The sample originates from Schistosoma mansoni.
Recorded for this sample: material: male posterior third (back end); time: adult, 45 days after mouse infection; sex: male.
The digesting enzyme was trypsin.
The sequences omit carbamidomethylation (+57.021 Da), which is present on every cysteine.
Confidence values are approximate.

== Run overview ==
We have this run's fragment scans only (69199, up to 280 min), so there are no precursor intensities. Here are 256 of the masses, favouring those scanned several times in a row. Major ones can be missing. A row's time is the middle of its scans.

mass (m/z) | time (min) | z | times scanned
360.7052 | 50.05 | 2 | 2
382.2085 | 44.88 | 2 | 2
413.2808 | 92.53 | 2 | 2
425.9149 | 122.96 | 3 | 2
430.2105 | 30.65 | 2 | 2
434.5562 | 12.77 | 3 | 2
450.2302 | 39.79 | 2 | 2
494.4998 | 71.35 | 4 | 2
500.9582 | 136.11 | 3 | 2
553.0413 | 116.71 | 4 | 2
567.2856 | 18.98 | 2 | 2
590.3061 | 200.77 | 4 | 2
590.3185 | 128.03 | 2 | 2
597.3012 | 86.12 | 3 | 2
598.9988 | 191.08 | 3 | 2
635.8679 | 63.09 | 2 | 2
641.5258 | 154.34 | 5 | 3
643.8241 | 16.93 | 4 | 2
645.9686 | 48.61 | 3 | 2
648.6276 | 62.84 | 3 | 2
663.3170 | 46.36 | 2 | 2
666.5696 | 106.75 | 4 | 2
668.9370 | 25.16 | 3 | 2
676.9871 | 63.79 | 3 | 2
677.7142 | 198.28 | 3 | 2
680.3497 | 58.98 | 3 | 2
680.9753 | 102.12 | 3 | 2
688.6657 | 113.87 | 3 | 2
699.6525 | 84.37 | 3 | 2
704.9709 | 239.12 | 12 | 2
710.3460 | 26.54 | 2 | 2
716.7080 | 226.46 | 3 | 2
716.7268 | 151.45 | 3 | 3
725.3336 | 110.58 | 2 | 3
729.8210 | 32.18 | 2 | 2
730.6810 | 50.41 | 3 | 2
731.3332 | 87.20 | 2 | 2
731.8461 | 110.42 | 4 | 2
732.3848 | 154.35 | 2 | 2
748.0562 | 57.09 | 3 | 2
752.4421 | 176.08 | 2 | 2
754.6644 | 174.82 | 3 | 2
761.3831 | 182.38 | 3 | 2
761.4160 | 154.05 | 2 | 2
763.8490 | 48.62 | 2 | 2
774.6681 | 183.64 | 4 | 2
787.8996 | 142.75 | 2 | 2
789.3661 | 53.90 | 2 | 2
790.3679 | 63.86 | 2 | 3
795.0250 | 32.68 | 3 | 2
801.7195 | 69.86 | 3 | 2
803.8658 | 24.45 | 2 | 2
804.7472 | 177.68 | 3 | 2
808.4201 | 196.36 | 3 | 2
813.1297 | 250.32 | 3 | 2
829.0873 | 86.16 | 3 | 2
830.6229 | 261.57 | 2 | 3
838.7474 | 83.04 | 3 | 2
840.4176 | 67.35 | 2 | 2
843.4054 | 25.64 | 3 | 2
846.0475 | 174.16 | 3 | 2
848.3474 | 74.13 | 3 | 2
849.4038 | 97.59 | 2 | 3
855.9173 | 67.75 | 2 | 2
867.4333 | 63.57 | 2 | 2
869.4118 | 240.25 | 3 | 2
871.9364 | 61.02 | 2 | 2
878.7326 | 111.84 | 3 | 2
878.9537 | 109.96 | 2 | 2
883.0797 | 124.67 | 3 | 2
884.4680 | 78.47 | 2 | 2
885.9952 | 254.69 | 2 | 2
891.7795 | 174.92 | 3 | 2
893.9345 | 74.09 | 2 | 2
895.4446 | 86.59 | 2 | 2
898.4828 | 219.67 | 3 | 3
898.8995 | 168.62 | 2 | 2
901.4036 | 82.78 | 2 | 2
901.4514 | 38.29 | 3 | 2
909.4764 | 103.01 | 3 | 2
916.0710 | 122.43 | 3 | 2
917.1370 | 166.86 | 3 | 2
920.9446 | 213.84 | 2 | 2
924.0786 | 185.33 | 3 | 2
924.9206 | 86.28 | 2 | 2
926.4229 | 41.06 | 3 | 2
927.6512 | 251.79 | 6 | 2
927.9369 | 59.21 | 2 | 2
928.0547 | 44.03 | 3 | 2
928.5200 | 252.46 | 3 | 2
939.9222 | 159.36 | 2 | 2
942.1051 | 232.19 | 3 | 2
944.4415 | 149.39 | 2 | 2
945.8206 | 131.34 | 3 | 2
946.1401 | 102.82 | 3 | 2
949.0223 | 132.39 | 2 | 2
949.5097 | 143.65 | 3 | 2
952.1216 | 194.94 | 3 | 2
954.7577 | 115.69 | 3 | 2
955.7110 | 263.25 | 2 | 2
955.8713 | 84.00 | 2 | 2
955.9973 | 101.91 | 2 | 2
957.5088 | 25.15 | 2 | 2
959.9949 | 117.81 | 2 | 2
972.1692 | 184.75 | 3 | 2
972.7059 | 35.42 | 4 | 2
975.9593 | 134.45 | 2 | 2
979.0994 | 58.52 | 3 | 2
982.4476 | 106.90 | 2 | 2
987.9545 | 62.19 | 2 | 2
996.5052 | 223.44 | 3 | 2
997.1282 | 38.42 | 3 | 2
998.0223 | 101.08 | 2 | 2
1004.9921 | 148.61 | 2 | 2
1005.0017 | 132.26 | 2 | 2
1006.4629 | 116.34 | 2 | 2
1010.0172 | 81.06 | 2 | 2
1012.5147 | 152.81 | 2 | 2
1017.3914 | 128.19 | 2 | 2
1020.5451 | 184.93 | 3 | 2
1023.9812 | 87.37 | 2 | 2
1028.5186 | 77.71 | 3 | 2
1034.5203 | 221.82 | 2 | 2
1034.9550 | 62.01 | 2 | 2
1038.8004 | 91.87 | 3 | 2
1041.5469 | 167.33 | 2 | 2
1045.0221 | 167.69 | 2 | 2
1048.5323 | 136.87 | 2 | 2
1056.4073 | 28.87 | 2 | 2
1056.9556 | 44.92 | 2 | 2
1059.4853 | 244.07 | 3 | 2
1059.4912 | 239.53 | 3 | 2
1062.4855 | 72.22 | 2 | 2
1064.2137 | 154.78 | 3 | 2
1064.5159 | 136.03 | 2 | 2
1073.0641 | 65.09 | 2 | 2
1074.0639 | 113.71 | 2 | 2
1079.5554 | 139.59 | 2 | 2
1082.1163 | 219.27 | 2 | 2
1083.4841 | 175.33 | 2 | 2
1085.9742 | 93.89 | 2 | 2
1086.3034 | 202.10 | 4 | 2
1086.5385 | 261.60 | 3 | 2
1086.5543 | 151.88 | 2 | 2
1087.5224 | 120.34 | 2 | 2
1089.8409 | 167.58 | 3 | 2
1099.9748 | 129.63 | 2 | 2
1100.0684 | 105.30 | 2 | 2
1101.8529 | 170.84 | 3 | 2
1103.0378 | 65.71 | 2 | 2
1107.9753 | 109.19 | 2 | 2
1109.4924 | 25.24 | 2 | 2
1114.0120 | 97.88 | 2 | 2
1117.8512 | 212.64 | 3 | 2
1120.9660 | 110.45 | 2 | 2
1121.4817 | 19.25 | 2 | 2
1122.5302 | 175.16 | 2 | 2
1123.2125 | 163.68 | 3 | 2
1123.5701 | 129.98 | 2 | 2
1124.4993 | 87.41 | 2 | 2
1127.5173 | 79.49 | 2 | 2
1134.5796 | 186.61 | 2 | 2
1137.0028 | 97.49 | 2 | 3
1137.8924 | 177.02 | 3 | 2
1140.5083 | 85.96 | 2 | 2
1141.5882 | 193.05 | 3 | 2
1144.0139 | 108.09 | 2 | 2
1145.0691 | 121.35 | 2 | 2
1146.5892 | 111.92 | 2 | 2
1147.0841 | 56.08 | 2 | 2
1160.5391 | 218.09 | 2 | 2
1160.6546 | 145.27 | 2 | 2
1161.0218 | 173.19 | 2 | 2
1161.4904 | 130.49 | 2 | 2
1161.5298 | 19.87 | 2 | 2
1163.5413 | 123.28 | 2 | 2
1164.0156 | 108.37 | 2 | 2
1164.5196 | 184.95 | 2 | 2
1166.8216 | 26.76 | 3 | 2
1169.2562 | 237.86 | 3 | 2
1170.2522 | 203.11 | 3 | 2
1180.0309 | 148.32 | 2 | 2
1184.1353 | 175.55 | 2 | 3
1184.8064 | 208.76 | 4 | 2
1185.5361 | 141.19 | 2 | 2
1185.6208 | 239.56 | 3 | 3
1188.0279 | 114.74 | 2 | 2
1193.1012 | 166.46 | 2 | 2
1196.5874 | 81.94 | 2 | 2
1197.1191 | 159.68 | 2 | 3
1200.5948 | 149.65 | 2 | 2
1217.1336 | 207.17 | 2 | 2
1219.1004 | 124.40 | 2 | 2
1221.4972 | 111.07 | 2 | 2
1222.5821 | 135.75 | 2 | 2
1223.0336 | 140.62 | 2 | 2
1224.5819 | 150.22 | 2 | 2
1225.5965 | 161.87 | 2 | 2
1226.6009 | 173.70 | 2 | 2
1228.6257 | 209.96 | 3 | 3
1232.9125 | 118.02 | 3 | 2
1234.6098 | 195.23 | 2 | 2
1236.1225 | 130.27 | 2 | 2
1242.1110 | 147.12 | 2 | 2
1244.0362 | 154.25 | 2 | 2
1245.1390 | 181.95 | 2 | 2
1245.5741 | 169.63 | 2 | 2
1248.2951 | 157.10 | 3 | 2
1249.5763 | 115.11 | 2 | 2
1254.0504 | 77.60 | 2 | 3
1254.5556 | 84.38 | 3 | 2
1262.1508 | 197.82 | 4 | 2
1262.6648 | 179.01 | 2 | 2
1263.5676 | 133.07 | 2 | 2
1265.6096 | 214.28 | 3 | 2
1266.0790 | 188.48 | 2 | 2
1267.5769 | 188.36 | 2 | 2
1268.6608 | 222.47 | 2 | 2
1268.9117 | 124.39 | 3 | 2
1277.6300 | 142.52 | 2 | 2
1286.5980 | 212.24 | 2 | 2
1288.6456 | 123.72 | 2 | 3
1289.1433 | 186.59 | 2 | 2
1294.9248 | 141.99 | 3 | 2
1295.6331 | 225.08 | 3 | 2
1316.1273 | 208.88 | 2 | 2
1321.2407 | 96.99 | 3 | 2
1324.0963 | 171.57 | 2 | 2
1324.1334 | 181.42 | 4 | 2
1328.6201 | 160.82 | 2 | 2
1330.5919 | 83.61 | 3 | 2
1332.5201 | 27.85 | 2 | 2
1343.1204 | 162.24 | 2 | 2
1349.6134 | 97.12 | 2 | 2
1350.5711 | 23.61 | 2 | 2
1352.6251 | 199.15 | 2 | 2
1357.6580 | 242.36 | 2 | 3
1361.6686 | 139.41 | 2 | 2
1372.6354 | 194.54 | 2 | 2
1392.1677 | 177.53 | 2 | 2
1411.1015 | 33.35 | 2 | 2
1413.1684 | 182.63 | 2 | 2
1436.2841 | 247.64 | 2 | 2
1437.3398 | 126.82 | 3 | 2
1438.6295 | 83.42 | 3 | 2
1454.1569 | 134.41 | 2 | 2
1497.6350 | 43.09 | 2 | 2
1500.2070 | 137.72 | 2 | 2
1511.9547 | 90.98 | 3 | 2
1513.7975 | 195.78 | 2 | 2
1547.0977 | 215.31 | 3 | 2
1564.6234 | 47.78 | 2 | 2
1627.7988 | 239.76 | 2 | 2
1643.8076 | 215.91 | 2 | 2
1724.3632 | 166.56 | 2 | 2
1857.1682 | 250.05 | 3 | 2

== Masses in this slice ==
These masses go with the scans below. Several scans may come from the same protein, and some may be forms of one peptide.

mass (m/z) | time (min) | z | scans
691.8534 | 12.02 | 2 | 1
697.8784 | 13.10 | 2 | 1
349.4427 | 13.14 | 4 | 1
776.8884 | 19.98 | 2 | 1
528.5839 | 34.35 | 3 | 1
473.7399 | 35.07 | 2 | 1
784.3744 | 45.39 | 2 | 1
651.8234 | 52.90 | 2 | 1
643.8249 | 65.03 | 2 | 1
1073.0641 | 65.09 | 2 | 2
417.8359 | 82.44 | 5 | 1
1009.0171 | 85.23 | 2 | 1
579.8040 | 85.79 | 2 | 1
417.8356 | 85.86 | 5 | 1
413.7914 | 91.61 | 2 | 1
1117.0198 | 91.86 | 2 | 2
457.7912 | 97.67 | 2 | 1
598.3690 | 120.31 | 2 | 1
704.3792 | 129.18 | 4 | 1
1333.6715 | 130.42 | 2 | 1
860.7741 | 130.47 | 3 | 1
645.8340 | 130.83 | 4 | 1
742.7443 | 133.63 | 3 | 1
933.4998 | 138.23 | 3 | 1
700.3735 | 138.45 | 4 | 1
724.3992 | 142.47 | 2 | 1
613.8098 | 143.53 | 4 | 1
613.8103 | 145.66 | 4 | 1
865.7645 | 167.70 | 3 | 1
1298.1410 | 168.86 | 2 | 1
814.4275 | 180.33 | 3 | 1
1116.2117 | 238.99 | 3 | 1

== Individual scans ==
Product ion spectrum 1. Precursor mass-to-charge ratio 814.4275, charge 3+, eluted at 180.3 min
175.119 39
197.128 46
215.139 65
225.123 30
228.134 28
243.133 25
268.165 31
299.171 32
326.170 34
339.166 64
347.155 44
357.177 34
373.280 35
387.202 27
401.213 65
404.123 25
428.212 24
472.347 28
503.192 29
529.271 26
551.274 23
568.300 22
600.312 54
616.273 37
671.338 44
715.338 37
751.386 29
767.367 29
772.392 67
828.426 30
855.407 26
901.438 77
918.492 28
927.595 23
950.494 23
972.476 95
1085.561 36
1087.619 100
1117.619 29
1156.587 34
What each peak is:
551.274  y5
751.386  y7
1117.619  y11
Possible identities:
1) ALDVVADVAQDVQPAVVSITSTDK | tentative, 60%
2) something unlisted | tentative, 40%
Probably co-isolated: VSVFAPVELESEALAETAAQPER, charge 3, m/z 815.08; its peaks: y1 175.119, y3 401.213, y4 529.271, y5 600.312, y7 772.392, y8 901.438, y9 972.476, y10 1085.561

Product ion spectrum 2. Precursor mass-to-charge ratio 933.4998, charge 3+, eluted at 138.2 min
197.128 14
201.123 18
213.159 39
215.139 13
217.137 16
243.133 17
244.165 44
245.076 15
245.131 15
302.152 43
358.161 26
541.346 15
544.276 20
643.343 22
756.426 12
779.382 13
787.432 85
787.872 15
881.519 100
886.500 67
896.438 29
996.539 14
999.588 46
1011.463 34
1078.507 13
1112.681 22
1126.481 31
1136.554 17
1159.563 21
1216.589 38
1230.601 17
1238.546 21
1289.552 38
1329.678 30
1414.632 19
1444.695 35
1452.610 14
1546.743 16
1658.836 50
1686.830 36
What each peak is:
244.165  y2
787.432  y8
886.500  y9
999.588  y10
1112.681  y11
213.159  b2
1216.589  b11
1329.678  b12
1444.695  b13
1686.830  b15
1658.836  a15
358.161  internal-LED
Possible identities:
1) VLEDAGMKKEDIDEIILVGGSTQIPK | fairly confident, 90%

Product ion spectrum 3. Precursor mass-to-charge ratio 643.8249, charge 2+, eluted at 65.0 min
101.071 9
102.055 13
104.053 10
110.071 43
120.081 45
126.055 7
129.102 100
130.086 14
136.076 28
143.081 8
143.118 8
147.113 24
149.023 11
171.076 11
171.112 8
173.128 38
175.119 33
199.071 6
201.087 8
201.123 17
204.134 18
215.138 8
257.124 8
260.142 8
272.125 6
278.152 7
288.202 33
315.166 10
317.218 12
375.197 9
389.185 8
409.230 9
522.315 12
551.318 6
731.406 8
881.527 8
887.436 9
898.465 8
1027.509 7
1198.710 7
What each peak is:
147.113  y1
204.134  y2
317.218  y3
551.318  y5
898.465  y8
1027.509  y9
260.142  b2
389.185  b3
129.102  y1-H2O
130.086  y1-NH3
272.125  internal-AEA
102.055  E immonium
104.053  M immonium
120.081  F immonium
136.076  Y immonium
Possible identities:
1) MKEFAEAYLGK | confident, 99%

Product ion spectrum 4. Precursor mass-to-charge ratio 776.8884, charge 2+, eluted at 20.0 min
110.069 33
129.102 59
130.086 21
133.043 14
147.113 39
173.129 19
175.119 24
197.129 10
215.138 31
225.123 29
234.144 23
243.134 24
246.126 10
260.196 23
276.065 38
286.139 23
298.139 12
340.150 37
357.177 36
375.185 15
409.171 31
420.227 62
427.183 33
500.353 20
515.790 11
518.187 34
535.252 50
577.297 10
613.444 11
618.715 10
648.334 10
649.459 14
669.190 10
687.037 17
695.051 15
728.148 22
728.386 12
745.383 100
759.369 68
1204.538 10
What each peak is:
147.113  y1
234.144  y2
577.297  y6
648.334  y7
745.383  y8
286.139  b3
357.177  b4
129.102  y1-H2O
130.086  y1-NH3
110.069  H immonium
Possible identities:
1) LGDASVQHPASAANSK | fairly confident, 90%

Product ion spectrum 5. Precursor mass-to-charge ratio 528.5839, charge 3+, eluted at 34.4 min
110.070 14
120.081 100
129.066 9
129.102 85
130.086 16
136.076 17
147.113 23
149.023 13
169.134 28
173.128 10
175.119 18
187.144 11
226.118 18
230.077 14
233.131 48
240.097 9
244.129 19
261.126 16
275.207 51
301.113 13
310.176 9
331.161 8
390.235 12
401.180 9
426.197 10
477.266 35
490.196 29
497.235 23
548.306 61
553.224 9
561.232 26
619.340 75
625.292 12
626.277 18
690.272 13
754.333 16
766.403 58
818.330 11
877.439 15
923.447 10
What each peak is:
147.113  y1
275.207  y2
390.235  y3
477.266  y4
548.306  y5
619.340  y6
310.176  y6++
766.403  y7
261.126  b2
490.196  b4
561.232  b5
690.272  b6
818.330  b7
129.102  y1-H2O
130.086  y1-NH3
877.439  y8-NH3
426.197  b4-CH4SO
497.235  b5-CH4SO
626.277  b6-CH4SO
754.333  b7-CH4SO
233.131  a2
230.077  internal-ND
244.129  internal-DK
301.113  internal-NDA
331.161  internal-SDK
120.081  F immonium
Possible identities:
1) M[Oxidation]INDAEQFAASDKK | confident, 99%

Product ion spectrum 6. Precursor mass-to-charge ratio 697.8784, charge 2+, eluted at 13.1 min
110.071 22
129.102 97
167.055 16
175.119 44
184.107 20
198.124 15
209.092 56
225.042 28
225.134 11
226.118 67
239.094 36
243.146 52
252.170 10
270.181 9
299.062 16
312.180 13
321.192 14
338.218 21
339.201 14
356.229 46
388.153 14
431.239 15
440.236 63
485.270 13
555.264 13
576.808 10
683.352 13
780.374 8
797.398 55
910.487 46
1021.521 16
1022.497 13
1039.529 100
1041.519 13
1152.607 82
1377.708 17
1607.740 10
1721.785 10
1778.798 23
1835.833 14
What each peak is:
175.119  y1
312.180  y2
440.236  y3
555.264  y4
683.352  y5
797.398  y6
910.487  y7
1039.529  y8
1152.607  y9
576.808  y9++
243.146  b2
356.229  b3
485.270  b4
780.374  y6-NH3
1021.521  y8-H2O
1022.497  y8-NH3
225.134  b2-H2O
226.118  b2-NH3
338.218  b3-H2O
339.201  b3-NH3
110.071  H immonium
Possible identities:
1) NKIEINKDQHR | confident, 99%

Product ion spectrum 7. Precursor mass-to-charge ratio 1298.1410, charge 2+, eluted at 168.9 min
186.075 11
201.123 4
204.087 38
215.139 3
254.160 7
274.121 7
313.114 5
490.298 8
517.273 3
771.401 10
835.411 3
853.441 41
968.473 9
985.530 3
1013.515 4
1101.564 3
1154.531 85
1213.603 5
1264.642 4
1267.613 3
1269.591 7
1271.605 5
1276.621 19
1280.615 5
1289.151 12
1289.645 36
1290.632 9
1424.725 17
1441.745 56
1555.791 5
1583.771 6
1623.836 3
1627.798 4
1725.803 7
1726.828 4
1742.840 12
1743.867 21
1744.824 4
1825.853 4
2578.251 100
What each peak is:
490.298  y4
853.441  y7
968.473  y8
1154.531  y10
254.160  b2
771.401  b7
1013.515  b9
1441.745  b13
1627.798  b15
1742.840  b16
1424.725  b13-NH3
1725.803  b16-NH3
985.530  a9
1289.151  parent-H2O++
1289.645  parent-NH3++
201.123  internal-TV
215.139  internal-TL
Possible identities:
1) RPSTTVEIESLIDGEDFSETLTR | fairly confident, 90%

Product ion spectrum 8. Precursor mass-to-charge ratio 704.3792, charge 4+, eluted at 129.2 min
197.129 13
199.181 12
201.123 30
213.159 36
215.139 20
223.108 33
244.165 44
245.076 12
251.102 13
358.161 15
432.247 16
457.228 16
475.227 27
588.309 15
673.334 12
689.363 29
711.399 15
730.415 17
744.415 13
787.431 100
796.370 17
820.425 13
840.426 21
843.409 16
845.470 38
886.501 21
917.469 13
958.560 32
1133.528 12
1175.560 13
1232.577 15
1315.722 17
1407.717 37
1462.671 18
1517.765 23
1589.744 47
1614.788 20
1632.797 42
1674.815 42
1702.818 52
Against scan 2, the neutral mass is about 16.01 Da heavier. The peaks in common include that scan's b2, y2, y8 and y9. Moved by the same mass: that scan's b11 to 1232.577, b15 to 1702.818.
What each peak is:
244.165  y2
730.415  y7
787.431  y8
886.501  y9
213.159  b2
457.228  b4
1232.577  b11
673.334  b12++
1589.744  b14
1702.818  b15
843.409  b15-NH3++
1674.815  a15
358.161  internal-LED
Possible identities:
1) VLEDAGM[Oxidation]KKEDIDEIILVGGSTQIPK | fairly confident, 90%

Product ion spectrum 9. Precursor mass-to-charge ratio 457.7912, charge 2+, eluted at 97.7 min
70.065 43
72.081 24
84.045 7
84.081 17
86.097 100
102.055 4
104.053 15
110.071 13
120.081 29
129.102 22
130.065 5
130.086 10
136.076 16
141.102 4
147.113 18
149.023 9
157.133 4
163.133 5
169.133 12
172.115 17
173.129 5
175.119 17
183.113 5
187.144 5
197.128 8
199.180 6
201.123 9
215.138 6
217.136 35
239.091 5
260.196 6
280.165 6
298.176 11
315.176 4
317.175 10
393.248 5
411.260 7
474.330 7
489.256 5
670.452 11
What each peak is:
147.113  y1
260.196  y2
474.330  y4
670.452  y6
129.102  y1-H2O
130.086  y1-NH3
217.136  a2
169.133  internal-PV-CO
173.129  internal-VT-CO
183.113  internal-VT-H2O
187.144  internal-TL-CO
197.128  internal-PV
201.123  internal-VT
215.138  internal-TL
280.165  internal-PVT-H2O
298.176  internal-PVT
411.260  internal-LPVT
70.065  P immonium
72.081  V immonium
84.081  K-NH3 immonium
86.097  L/I immonium
104.053  M immonium
Possible identities:
1) MLPVTLLK | fairly confident, 95%

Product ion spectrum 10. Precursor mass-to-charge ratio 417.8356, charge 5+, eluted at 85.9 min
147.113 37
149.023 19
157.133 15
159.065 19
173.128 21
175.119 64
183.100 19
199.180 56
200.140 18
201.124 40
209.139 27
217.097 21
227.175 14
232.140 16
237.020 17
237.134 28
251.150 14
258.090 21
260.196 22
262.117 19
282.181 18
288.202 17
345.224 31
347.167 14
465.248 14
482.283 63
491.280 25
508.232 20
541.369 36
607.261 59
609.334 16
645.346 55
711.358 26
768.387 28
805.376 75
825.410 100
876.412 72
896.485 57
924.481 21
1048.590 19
What each peak is:
147.113  y1
260.196  y2
541.369  y5
1048.590  y9
237.134  b2
768.387  b7
825.410  b8
924.481  b9
209.139  a2
896.485  a9
282.181  internal-PAL
508.232  internal-PCIH
Possible identities:
1) HVHISHGGVLPCIHPALLK | confident, 99%

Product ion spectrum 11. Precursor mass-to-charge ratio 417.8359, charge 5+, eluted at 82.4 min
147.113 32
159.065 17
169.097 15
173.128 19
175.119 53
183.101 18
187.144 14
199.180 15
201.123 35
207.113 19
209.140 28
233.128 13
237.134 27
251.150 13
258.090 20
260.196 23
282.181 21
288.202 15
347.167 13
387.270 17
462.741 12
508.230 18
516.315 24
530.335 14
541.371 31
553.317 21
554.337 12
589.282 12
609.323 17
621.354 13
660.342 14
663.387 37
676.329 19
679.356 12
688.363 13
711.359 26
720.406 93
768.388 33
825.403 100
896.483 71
The same precursor as scan 10, but 3 min earlier. Shared peaks include that scan's b2, b7, b8, y1, y2 and y5.
What each peak is:
147.113  y1
260.196  y2
187.144  y3++
541.371  y5
237.134  b2
711.359  b6
768.388  b7
825.403  b8
462.741  b9++
609.323  b17+++
209.140  a2
282.181  internal-PAL
508.230  internal-PCIH
Possible identities:
1) HVHISHGGVLPCIHPALLK | confident, 99%

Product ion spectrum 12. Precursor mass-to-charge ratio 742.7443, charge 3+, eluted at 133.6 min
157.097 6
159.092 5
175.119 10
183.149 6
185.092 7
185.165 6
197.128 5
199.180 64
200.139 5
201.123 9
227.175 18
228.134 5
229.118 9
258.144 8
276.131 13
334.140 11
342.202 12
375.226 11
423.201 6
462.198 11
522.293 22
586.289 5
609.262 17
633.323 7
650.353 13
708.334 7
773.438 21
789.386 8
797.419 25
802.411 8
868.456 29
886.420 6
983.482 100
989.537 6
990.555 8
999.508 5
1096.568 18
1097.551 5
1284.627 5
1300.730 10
What each peak is:
773.438  y7
Possible identities:
1) SKLPSSSNIPLSELPSISEIK | tentative, 60%
2) something unlisted | tentative, 40%

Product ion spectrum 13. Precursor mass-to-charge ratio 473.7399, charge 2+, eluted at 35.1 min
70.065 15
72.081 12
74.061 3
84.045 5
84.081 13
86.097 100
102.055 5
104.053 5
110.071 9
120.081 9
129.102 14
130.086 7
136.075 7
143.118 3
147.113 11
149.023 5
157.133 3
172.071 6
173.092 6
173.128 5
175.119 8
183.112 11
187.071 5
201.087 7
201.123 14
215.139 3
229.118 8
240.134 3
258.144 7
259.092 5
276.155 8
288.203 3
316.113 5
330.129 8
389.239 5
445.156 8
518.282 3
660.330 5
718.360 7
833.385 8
What each peak is:
147.113  y1
276.155  y2
389.239  y3
518.282  y4
718.360  y6
833.385  y7
229.118  b2
129.102  y1-H2O
130.086  y1-NH3
258.144  y2-H2O
201.123  a2
173.092  internal-AE-CO
187.071  internal-DA
201.087  internal-AE
259.092  internal-EE
316.113  internal-DAE
330.129  internal-AEE
445.156  internal-DAEE
84.045  E-H2O immonium
84.081  K-NH3 immonium
86.097  L/I immonium
102.055  E immonium
Possible identities:
1) LDAEEIEK | confident, 99%

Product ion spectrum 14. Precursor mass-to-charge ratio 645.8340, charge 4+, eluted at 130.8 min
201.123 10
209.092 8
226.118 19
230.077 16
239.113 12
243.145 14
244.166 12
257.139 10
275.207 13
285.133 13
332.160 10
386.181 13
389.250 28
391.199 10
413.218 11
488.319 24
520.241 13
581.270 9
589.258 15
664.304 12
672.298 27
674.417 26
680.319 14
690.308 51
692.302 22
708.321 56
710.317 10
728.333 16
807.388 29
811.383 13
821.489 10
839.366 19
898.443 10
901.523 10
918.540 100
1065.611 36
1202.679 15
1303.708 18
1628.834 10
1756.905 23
What each peak is:
275.207  y2
389.250  y3
488.319  y4
674.417  y6
821.489  y7
918.540  y8
1065.611  y9
1202.679  y10
1303.708  y11
391.199  b3
520.241  b4
708.321  b6
807.388  b7
901.523  y8-NH3
1628.834  y14-NH3
1756.905  y15-NH3
589.258  b5-H2O
690.308  b6-H2O
201.123  internal-TV
230.077  internal-ND
239.113  internal-TH
243.145  internal-NK
257.139  internal-HF-CO
285.133  internal-HF
332.160  internal-PFS
386.181  internal-THF
Possible identities:
1) KFDESTVQNDITHFPFSVVNKK | confident, 99%

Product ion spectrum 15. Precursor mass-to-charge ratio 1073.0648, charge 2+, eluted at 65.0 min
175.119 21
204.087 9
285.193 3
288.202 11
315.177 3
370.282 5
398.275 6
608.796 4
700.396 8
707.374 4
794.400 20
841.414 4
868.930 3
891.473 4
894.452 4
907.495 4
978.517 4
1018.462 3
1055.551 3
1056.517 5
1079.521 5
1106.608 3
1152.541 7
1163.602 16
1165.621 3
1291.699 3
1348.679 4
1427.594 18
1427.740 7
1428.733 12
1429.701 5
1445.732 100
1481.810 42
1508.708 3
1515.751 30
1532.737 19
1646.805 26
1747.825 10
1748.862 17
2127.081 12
What each peak is:
175.119  y1
707.374  y7
794.400  y8
978.517  y10
1163.602  y13
1348.679  y15
1445.732  y16
1646.805  y18
285.193  b3
398.275  b4
700.396  b7
1515.751  y17-NH3
370.282  a4
Possible identities:
1) KGVLTNSPGQGGAAISGTSLSSR | confident, 99%

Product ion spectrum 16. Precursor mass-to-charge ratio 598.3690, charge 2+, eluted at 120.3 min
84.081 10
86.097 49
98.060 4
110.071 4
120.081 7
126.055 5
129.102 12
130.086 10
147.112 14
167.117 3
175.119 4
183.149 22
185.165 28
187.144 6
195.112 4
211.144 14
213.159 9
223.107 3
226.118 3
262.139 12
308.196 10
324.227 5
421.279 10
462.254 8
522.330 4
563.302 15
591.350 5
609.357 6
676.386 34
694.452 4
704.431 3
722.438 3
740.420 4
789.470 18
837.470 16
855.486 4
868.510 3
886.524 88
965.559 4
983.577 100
What each peak is:
175.119  y1
789.470  y7
886.524  y8
983.577  y9
213.159  b2
868.510  y8-H2O
965.559  y9-H2O
185.165  a2
167.117  internal-PP-CO
183.149  internal-LP-CO
195.112  internal-PP
211.144  internal-LP
308.196  internal-LPP
86.097  L/I immonium
Possible identities:
1) VLPPGLSMILR | fairly confident, 85%
2) something unlisted | doubtful, 15%

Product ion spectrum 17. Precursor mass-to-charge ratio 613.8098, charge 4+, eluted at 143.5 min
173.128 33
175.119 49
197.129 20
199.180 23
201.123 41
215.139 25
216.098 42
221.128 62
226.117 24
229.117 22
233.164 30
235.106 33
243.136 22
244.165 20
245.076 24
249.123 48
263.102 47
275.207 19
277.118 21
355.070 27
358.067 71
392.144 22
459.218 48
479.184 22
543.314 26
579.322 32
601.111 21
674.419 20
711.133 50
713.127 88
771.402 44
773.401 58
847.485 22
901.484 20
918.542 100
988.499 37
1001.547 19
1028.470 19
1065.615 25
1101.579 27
Relative to scan 14, this peptide measures about 128.10 Da lighter. The peaks in common include scan 14's y2, y6, y8 and y9. Moved by the same mass: that scan's b3 to 263.102 (b2 here), b4 to 392.144 (b3 here).
What each peak is:
275.207  y2
674.419  y6
918.542  y8
1065.615  y9
263.102  b2
392.144  b3
479.184  b4
235.106  a2
Possible identities:
1) FDESTVQNDITHFPFSVVNKK | fairly confident, 90%

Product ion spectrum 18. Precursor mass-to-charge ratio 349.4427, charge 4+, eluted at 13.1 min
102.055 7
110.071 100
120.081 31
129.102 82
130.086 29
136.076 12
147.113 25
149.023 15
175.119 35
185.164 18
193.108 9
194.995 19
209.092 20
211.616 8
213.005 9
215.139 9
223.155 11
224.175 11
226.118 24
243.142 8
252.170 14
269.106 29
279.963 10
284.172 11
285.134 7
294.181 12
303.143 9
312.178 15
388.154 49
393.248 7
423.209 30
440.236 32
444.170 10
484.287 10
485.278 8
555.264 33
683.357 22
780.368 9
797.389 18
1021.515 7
Same neutral mass as scan 6, in a different charge state and at about the same time. Shared peaks include scan 6's b2, b4, y1, y2, y3, y4 and y5.
What each peak is:
175.119  y1
312.178  y2
440.236  y3
555.264  y4
683.357  y5
243.142  b2
485.278  b4
423.209  y3-NH3
780.368  y6-NH3
1021.515  y8-H2O
226.118  b2-NH3
102.055  E immonium
110.071  H immonium
Possible identities:
1) NKIEINKDQHR | confident, 98%

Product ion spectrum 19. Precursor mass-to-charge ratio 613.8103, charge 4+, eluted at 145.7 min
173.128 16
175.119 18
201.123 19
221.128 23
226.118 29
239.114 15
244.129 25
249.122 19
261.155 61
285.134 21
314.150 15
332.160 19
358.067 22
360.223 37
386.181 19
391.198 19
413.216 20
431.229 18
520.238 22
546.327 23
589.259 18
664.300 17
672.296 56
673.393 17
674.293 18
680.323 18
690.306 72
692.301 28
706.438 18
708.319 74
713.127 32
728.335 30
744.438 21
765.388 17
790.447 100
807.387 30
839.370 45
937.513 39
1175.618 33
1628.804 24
Compared with scan 14, this peptide measures about 128.09 Da lighter. The peaks in common include that scan's b3, b4, b6 and b7. Moved by the same mass: that scan's y3 to 261.155 (y2 here), y4 to 360.223 (y3 here), y6 to 546.327 (y5 here), y8 to 790.447 (y7 here), y9 to 937.513 (y8 here).
What each peak is:
261.155  y2
360.223  y3
546.327  y5
790.447  y7
937.513  y8
1175.618  y10
391.198  b3
520.238  b4
708.319  b6
807.387  b7
244.129  y2-NH3
1628.804  y14-NH3
589.259  b5-H2O
690.306  b6-H2O
680.323  a6
173.128  internal-TV-CO
201.123  internal-TV
239.114  internal-TH
285.134  internal-HF
314.150  internal-PFS-H2O
332.160  internal-PFS
386.181  internal-THF
431.229  internal-PFSV
Possible identities:
1) KFDESTVQNDITHFPFSVVNK | confident, 99%

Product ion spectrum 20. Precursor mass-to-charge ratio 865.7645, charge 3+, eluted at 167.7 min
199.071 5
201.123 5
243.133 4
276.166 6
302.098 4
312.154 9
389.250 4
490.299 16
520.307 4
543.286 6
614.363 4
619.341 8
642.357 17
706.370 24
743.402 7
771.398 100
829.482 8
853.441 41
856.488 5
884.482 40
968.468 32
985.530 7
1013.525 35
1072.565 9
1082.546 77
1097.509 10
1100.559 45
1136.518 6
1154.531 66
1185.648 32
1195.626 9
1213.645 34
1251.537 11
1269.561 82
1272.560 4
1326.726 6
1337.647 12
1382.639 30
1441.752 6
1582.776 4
The same neutral mass as scan 7, in a different charge state. Shared peaks include scan 7's b7, b9, b13, y4, y7, y8 and y10.
What each peak is:
276.166  y2
389.250  y3
490.299  y4
619.341  y5
706.370  y6
853.441  y7
968.468  y8
1097.509  y9
1154.531  y10
1269.561  y11
1382.639  y12
543.286  b5
642.357  b6
771.398  b7
884.482  b8
1013.525  b9
1100.559  b10
1213.645  b11
1326.726  b12
1441.752  b13
1136.518  y10-H2O
1251.537  y11-H2O
1082.546  b10-H2O
1195.626  b11-H2O
614.363  a6
743.402  a7
856.488  a8
985.530  a9
1072.565  a10
1185.648  a11
201.123  internal-TV
243.133  internal-EI
302.098  internal-DGE
Possible identities:
1) RPSTTVEIESLIDGEDFSETLTR | confident, 99%

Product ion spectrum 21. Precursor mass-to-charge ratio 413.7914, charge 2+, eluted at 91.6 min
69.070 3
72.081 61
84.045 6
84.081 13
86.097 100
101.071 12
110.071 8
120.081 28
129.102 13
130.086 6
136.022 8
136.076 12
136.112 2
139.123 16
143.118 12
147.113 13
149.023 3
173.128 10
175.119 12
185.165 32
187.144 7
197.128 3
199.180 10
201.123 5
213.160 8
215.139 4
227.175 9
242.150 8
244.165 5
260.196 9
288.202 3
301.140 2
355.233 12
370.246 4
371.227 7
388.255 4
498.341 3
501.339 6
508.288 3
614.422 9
What each peak is:
147.113  y1
260.196  y2
388.255  y3
501.339  y4
614.422  y5
213.160  b2
129.102  y1-H2O
130.086  y1-NH3
370.246  y3-H2O
371.227  y3-NH3
185.165  a2
199.180  internal-LL-CO
227.175  internal-LL
242.150  internal-LQ
355.233  internal-LLQ
72.081  V immonium
84.045  Q-NH3 immonium
84.081  K-NH3 immonium
86.097  L/I immonium
101.071  Q immonium
Possible identities:
1) VLLLQLK | confident, 99%

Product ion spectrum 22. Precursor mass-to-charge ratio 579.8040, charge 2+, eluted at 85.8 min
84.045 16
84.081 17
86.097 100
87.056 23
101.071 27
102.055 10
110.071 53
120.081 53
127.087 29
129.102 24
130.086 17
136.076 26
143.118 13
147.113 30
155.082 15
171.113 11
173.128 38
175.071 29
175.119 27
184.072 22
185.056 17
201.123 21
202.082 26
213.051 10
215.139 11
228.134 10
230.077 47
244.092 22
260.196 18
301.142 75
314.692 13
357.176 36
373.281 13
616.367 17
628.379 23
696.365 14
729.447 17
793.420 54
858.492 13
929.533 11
What each peak is:
147.113  y1
260.196  y2
373.281  y3
616.367  y5
729.447  y6
858.492  y7
929.533  y8
230.077  b2
129.102  y1-H2O
130.086  y1-NH3
213.051  b2-NH3
87.056  a1
202.082  a2
357.176  internal-ELN
84.045  E-H2O immonium
84.081  K-NH3 immonium
86.097  L/I immonium
102.055  E immonium
Possible identities:
1) NDAELNELLK | confident, 99%

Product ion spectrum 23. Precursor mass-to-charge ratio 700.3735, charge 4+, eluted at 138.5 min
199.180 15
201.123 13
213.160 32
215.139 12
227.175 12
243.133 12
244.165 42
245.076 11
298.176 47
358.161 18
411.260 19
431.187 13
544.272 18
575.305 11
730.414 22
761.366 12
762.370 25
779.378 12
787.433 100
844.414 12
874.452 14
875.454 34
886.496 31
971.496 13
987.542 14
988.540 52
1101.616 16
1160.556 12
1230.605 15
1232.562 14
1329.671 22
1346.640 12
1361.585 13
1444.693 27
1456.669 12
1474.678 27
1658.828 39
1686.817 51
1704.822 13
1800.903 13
The same neutral mass as scan 2, at another charge and at about the same time. Shared peaks include scan 2's b2, b12, b13, b15, y2, y8 and y9.
What each peak is:
244.165  y2
730.414  y7
787.433  y8
886.496  y9
213.160  b2
844.414  b8
1329.671  b12
1444.693  b13
1686.817  b15
1658.828  a15
358.161  internal-LED
Possible identities:
1) VLEDAGMKKEDIDEIILVGGSTQIPK | fairly confident, 90%
Probably co-isolated: SPLIILADADIEK, charge 2, m/z 699.40; its peaks: b3 298.176, b4 411.260, y5 575.305, y7 761.366, y8 874.452

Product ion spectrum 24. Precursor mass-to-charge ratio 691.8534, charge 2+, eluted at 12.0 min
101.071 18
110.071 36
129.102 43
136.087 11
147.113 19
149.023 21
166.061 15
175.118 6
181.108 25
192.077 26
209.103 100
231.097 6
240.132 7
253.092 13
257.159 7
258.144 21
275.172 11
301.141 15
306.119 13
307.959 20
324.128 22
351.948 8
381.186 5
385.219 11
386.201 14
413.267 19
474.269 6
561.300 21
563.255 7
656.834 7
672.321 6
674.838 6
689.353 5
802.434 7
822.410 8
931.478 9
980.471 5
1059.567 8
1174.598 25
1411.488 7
What each peak is:
147.113  y1
275.172  y2
474.269  y4
561.300  y5
689.353  y6
802.434  y7
931.478  y8
1059.567  y9
1174.598  y10
209.103  b2
324.128  b3
822.410  b7
980.471  b9
129.102  y1-H2O
257.159  y2-H2O
258.144  y2-NH3
385.219  y3-H2O
386.201  y3-NH3
672.321  y6-NH3
306.119  b3-H2O
563.255  b5-H2O
181.108  a2
253.092  internal-HD
381.186  internal-HDK
101.071  Q immonium
110.071  H immonium
Possible identities:
1) AHDKELQSAQQK | confident, 99%

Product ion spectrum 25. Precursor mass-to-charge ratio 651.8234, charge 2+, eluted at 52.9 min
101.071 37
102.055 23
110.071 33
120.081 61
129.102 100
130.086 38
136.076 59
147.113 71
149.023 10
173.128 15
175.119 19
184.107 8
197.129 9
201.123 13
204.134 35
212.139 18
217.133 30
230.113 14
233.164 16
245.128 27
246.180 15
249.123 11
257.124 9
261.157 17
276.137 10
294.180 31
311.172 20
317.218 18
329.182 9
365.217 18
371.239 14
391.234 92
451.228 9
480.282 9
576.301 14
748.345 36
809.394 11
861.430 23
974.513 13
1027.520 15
Against scan 3, the neutral mass is about 16.00 Da heavier. Shared peaks include scan 3's y1, y2 and y3. Moved by the same mass: that scan's b2 to 276.137.
What each peak is:
147.113  y1
204.134  y2
317.218  y3
480.282  y4
276.137  b2
129.102  y1-H2O
130.086  y1-NH3
212.139  b2-CH4SO
102.055  E immonium
120.081  F immonium
136.076  Y immonium
Possible identities:
1) M[Oxidation]KEFAEAYLGK | confident, 99%
Probably co-isolated: VTQLLGDSNEVK, charge 2, m/z 651.85; its peaks: b2 201.123, y2 246.180, b3 329.182, y5 576.301, y7 748.345, y8 861.430, y9 974.513

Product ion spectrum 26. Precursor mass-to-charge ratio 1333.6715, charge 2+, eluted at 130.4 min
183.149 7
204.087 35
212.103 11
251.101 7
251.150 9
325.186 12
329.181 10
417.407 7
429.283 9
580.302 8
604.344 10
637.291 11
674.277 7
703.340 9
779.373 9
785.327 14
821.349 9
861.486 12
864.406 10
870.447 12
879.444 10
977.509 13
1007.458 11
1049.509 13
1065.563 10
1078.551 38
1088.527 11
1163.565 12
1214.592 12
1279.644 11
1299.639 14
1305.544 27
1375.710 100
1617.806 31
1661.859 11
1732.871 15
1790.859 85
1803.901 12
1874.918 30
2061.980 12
What each peak is:
637.291  y5
864.406  y7
977.509  y8
1078.551  y9
1375.710  y12
1617.806  y14
1732.871  y15
1803.901  y16
1874.918  y17
604.344  b5
1049.509  b10
1163.565  b11
329.181  internal-SQI
Possible identities:
1) KSQIFSTAADNQPTVTIQVFEGER | fairly confident, 90%

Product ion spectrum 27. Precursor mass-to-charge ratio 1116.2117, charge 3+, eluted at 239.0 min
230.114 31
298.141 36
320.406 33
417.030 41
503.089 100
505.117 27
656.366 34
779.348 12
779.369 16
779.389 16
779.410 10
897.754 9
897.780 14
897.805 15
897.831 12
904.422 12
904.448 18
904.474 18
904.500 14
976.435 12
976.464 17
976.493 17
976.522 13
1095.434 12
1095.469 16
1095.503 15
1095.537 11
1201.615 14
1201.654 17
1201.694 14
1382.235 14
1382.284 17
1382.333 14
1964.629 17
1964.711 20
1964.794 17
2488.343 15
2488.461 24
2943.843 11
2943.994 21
What each peak is: no assignments
Possible identities: not identified

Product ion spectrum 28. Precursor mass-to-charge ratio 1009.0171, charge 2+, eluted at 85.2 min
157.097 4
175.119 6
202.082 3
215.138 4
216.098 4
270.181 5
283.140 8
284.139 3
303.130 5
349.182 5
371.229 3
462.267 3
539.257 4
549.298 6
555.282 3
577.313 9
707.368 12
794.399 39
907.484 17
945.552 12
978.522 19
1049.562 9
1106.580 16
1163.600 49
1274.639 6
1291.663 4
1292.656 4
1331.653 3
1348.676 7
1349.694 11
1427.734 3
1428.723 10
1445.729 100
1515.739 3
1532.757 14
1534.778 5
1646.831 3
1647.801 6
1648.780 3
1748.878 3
Relative to scan 15, this peptide measures about 128.10 Da lighter. Recurring here: scan 15's y1, y7, y8, y10, y13, y15 and y16. Shifted by that mass: scan 15's b3 to 157.097 (b2 here), b4 to 270.181 (b3 here).
What each peak is:
175.119  y1
349.182  y3
462.267  y4
549.298  y5
707.368  y7
794.399  y8
907.484  y9
978.522  y10
1049.562  y11
1106.580  y12
1163.600  y13
1291.663  y14
1348.676  y15
1445.729  y16
1532.757  y17
157.097  b2
270.181  b3
371.229  b4
1274.639  y14-NH3
1331.653  y15-NH3
1427.734  y16-H2O
1515.739  y17-NH3
555.282  b6-NH3
1292.656  b15-H2O
202.082  internal-NS
215.138  internal-LT
216.098  internal-TN
283.140  internal-PGQ
303.130  internal-TNS
Possible identities:
1) GVLTNSPGQGGAAISGTSLSSR | confident, 99%

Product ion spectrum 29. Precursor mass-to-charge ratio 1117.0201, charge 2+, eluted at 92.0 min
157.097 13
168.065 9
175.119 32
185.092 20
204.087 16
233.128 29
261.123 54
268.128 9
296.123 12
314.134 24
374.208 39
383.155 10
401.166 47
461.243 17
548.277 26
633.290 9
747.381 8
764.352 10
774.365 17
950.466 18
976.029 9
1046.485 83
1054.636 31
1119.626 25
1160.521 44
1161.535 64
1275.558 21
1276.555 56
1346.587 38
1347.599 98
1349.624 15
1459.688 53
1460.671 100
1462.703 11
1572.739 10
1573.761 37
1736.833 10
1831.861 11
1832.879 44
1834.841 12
What each peak is:
175.119  y1
461.243  y4
548.277  y5
764.352  y7
1046.485  y10
1160.521  y11
1275.558  y12
1346.587  y13
1459.688  y14
1572.739  y15
1832.879  y17
185.092  b2
401.166  b4
774.365  b7
268.128  b3-H2O
383.155  b4-H2O
157.097  a2
233.128  internal-PY-CO
261.123  internal-PY
296.123  internal-PTD-H2O
314.134  internal-PTD
374.208  internal-PYI
Possible identities:
1) SPTDPYILADNPANSESGTQR | confident, 99%

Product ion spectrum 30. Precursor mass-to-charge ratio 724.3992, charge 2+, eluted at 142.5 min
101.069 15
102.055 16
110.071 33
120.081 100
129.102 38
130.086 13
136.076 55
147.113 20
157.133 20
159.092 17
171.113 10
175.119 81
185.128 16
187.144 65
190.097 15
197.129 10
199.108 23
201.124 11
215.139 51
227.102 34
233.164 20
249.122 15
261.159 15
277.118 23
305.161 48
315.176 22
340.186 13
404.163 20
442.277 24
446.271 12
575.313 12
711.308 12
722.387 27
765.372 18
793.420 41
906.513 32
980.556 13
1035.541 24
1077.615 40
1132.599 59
What each peak is:
175.119  y1
446.271  y4
575.313  y5
722.387  y6
793.420  y7
906.513  y8
1035.541  y9
1132.599  y10
215.139  b2
315.176  y3-H2O
197.129  b2-H2O
187.144  a2
157.133  internal-LA-CO
171.113  internal-TP-CO
185.128  internal-LA
199.108  internal-TP
227.102  internal-PE
249.122  internal-FE-CO
277.118  internal-FE
340.186  internal-PEL
102.055  E immonium
120.081  F immonium
Possible identities:
1) TLTPELAFELASR | fairly confident, 90%

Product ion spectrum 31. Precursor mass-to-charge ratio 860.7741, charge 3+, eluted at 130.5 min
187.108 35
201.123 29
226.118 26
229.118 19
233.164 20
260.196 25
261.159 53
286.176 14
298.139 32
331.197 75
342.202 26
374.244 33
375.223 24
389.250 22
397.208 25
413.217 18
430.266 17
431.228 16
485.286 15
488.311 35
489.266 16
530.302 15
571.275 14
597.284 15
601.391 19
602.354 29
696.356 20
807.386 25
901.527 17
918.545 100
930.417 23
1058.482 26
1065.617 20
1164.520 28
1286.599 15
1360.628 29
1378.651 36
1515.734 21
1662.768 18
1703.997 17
Same neutral mass as scan 14, in a different charge state and at about the same time. Recurring here: scan 14's b7, y3, y4, y8 and y9.
What each peak is:
389.250  y3
488.311  y4
918.545  y8
1065.617  y9
807.386  b7
1164.520  b10
1378.651  b12
1515.734  b13
1662.768  b14
901.527  y8-NH3
1360.628  b12-H2O
286.176  internal-SVV
431.228  internal-PFSV
530.302  internal-PFSVV
Possible identities:
1) KFDESTVQNDITHFPFSVVNKK | fairly confident, 90%

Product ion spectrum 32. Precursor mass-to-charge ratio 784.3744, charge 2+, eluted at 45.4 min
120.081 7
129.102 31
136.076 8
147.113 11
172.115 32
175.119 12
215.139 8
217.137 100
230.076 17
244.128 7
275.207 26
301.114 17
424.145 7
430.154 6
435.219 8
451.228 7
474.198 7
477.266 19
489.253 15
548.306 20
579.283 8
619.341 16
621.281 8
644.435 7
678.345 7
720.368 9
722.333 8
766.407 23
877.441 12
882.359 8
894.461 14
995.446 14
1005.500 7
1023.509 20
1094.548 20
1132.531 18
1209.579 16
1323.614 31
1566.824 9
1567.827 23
Relative to scan 5, the neutral mass is about 16.00 Da lighter. Recurring here: that scan's y1, y2, y4, y5, y6 and y7. Moved by the same mass: that scan's b4 to 474.198.
What each peak is:
147.113  y1
275.207  y2
477.266  y4
548.306  y5
619.341  y6
766.407  y7
894.461  y8
1023.509  y9
1094.548  y10
1209.579  y11
1323.614  y12
474.198  b4
129.102  y1-H2O
877.441  y8-NH3
1005.500  y9-H2O
217.137  a2
230.076  internal-ND
244.128  internal-DK
301.114  internal-NDA
430.154  internal-NDAE
120.081  F immonium
Possible identities:
1) MINDAEQFAASDKK | confident, 99%

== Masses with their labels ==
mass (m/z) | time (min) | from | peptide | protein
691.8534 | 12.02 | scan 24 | AHDKELQSAQQK | Clathrin light chain (A0A3Q0KCU0)
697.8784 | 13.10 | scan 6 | NKIEINKDQHR | Putative heat shock protein 70 (Hsp70) (G4V910)
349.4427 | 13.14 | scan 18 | NKIEINKDQHR | Putative heat shock protein 70 (Hsp70) (G4V910)
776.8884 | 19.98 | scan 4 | LGDASVQHPASAANSK | UBX domain-containing protein (A0A3Q0KD47)
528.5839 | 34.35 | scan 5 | M[Oxidation]INDAEQFAASDKK | Putative heat shock protein 70 (Hsp70) (G4V910)
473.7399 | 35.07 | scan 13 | LDAEEIEK | Putative heat shock protein 70 (Hsp70) (G4V910)
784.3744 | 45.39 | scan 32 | MINDAEQFAASDKK | Putative heat shock protein 70 (Hsp70) (G4V910)
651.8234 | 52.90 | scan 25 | M[Oxidation]KEFAEAYLGK | Putative heat shock protein 70 (Hsp70) (G4V910)
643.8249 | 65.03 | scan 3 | MKEFAEAYLGK | Putative heat shock protein 70 (Hsp70) (G4V910)
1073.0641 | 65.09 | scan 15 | KGVLTNSPGQGGAAISGTSLSSR | Histone H2A (G4VN61)
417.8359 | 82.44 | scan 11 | HVHISHGGVLPCIHPALLK | Histone H2A (G4VN61)
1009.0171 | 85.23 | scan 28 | GVLTNSPGQGGAAISGTSLSSR | Histone H2A (G4VN61)
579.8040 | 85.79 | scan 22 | NDAELNELLK | Histone H2A (G4VN61)
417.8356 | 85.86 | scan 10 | HVHISHGGVLPCIHPALLK | Histone H2A (G4VN61)
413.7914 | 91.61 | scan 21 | VLLLQLK | Clathrin light chain (A0A3Q0KCU0)
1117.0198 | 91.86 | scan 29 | SPTDPYILADNPANSESGTQR | Subfamily S1B unassigned peptidase (S01 family) (A0A3Q0KVE9)
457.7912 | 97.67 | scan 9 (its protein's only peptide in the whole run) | MLPVTLLK | LSM4 (rests on one peptide)
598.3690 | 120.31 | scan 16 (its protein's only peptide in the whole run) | VLPPGLSMILR | Anaphase-promoting complex subunit 1 (A0A5K4ESG5) (rests on one peptide)
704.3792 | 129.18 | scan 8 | VLEDAGM[Oxidation]KKEDIDEIILVGGSTQIPK | Putative heat shock protein 70 (Hsp70) (G4V910)
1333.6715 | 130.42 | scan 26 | KSQIFSTAADNQPTVTIQVFEGER | Putative heat shock protein 70 (Hsp70) (G4V910)
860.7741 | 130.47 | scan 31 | KFDESTVQNDITHFPFSVVNKK | Putative heat shock protein 70 (Hsp70) (G4V910)
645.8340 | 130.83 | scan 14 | KFDESTVQNDITHFPFSVVNKK | Putative heat shock protein 70 (Hsp70) (G4V910)
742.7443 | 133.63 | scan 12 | SKLPSSSNIPLSELPSISEIK (uncertain) | UBX domain-containing protein (A0A3Q0KD47), if the peptide is right
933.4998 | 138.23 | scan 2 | VLEDAGMKKEDIDEIILVGGSTQIPK | Putative heat shock protein 70 (Hsp70) (G4V910)
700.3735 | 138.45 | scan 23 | VLEDAGMKKEDIDEIILVGGSTQIPK | Putative heat shock protein 70 (Hsp70) (G4V910)
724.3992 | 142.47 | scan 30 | TLTPELAFELASR | Subfamily S1B unassigned peptidase (S01 family) (A0A3Q0KVE9)
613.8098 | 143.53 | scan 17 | FDESTVQNDITHFPFSVVNKK | Putative heat shock protein 70 (Hsp70) (G4V910)
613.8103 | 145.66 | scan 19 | KFDESTVQNDITHFPFSVVNK | Putative heat shock protein 70 (Hsp70) (G4V910)
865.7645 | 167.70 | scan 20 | RPSTTVEIESLIDGEDFSETLTR | Putative heat shock protein 70 (Hsp70) (G4V910)
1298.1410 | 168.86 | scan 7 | RPSTTVEIESLIDGEDFSETLTR | Putative heat shock protein 70 (Hsp70) (G4V910)
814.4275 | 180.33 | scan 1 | ALDVVADVAQDVQPAVVSITSTDK (uncertain) | Subfamily S1B unassigned peptidase (S01 family) (A0A3Q0KVE9), if the peptide is right
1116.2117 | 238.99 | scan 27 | no label | -

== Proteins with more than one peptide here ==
- Scans 2, 3, 5, 6, 7, 8, 13, 14, 17, 18, 19, 20, 23, 25, 26, 31 and 32: 10 peptides of Putative heat shock protein 70 (Hsp70) (G4V910). These scans cover residues 99-120, 149-159, 298-320, 341-366, 442-465 and 517-549 of its 648 residues.
- Scans 10, 11, 15, 22 and 28: 4 peptides of Histone H2A (G4VN61). These scans cover residues 90-118 and 120-142 of its 156 residues.
- Scans 21 and 24: 2 peptides of Clathrin light chain (A0A3Q0KCU0). These scans cover residues 101-112 and 170-176 of its 189 residues.
- Scans 29 and 30: 2 peptides of Subfamily S1B unassigned peptidase (S01 family) (A0A3Q0KVE9). These scans cover residues 226-246 and 255-267 of its 345 residues. Scan 1 may belong here too.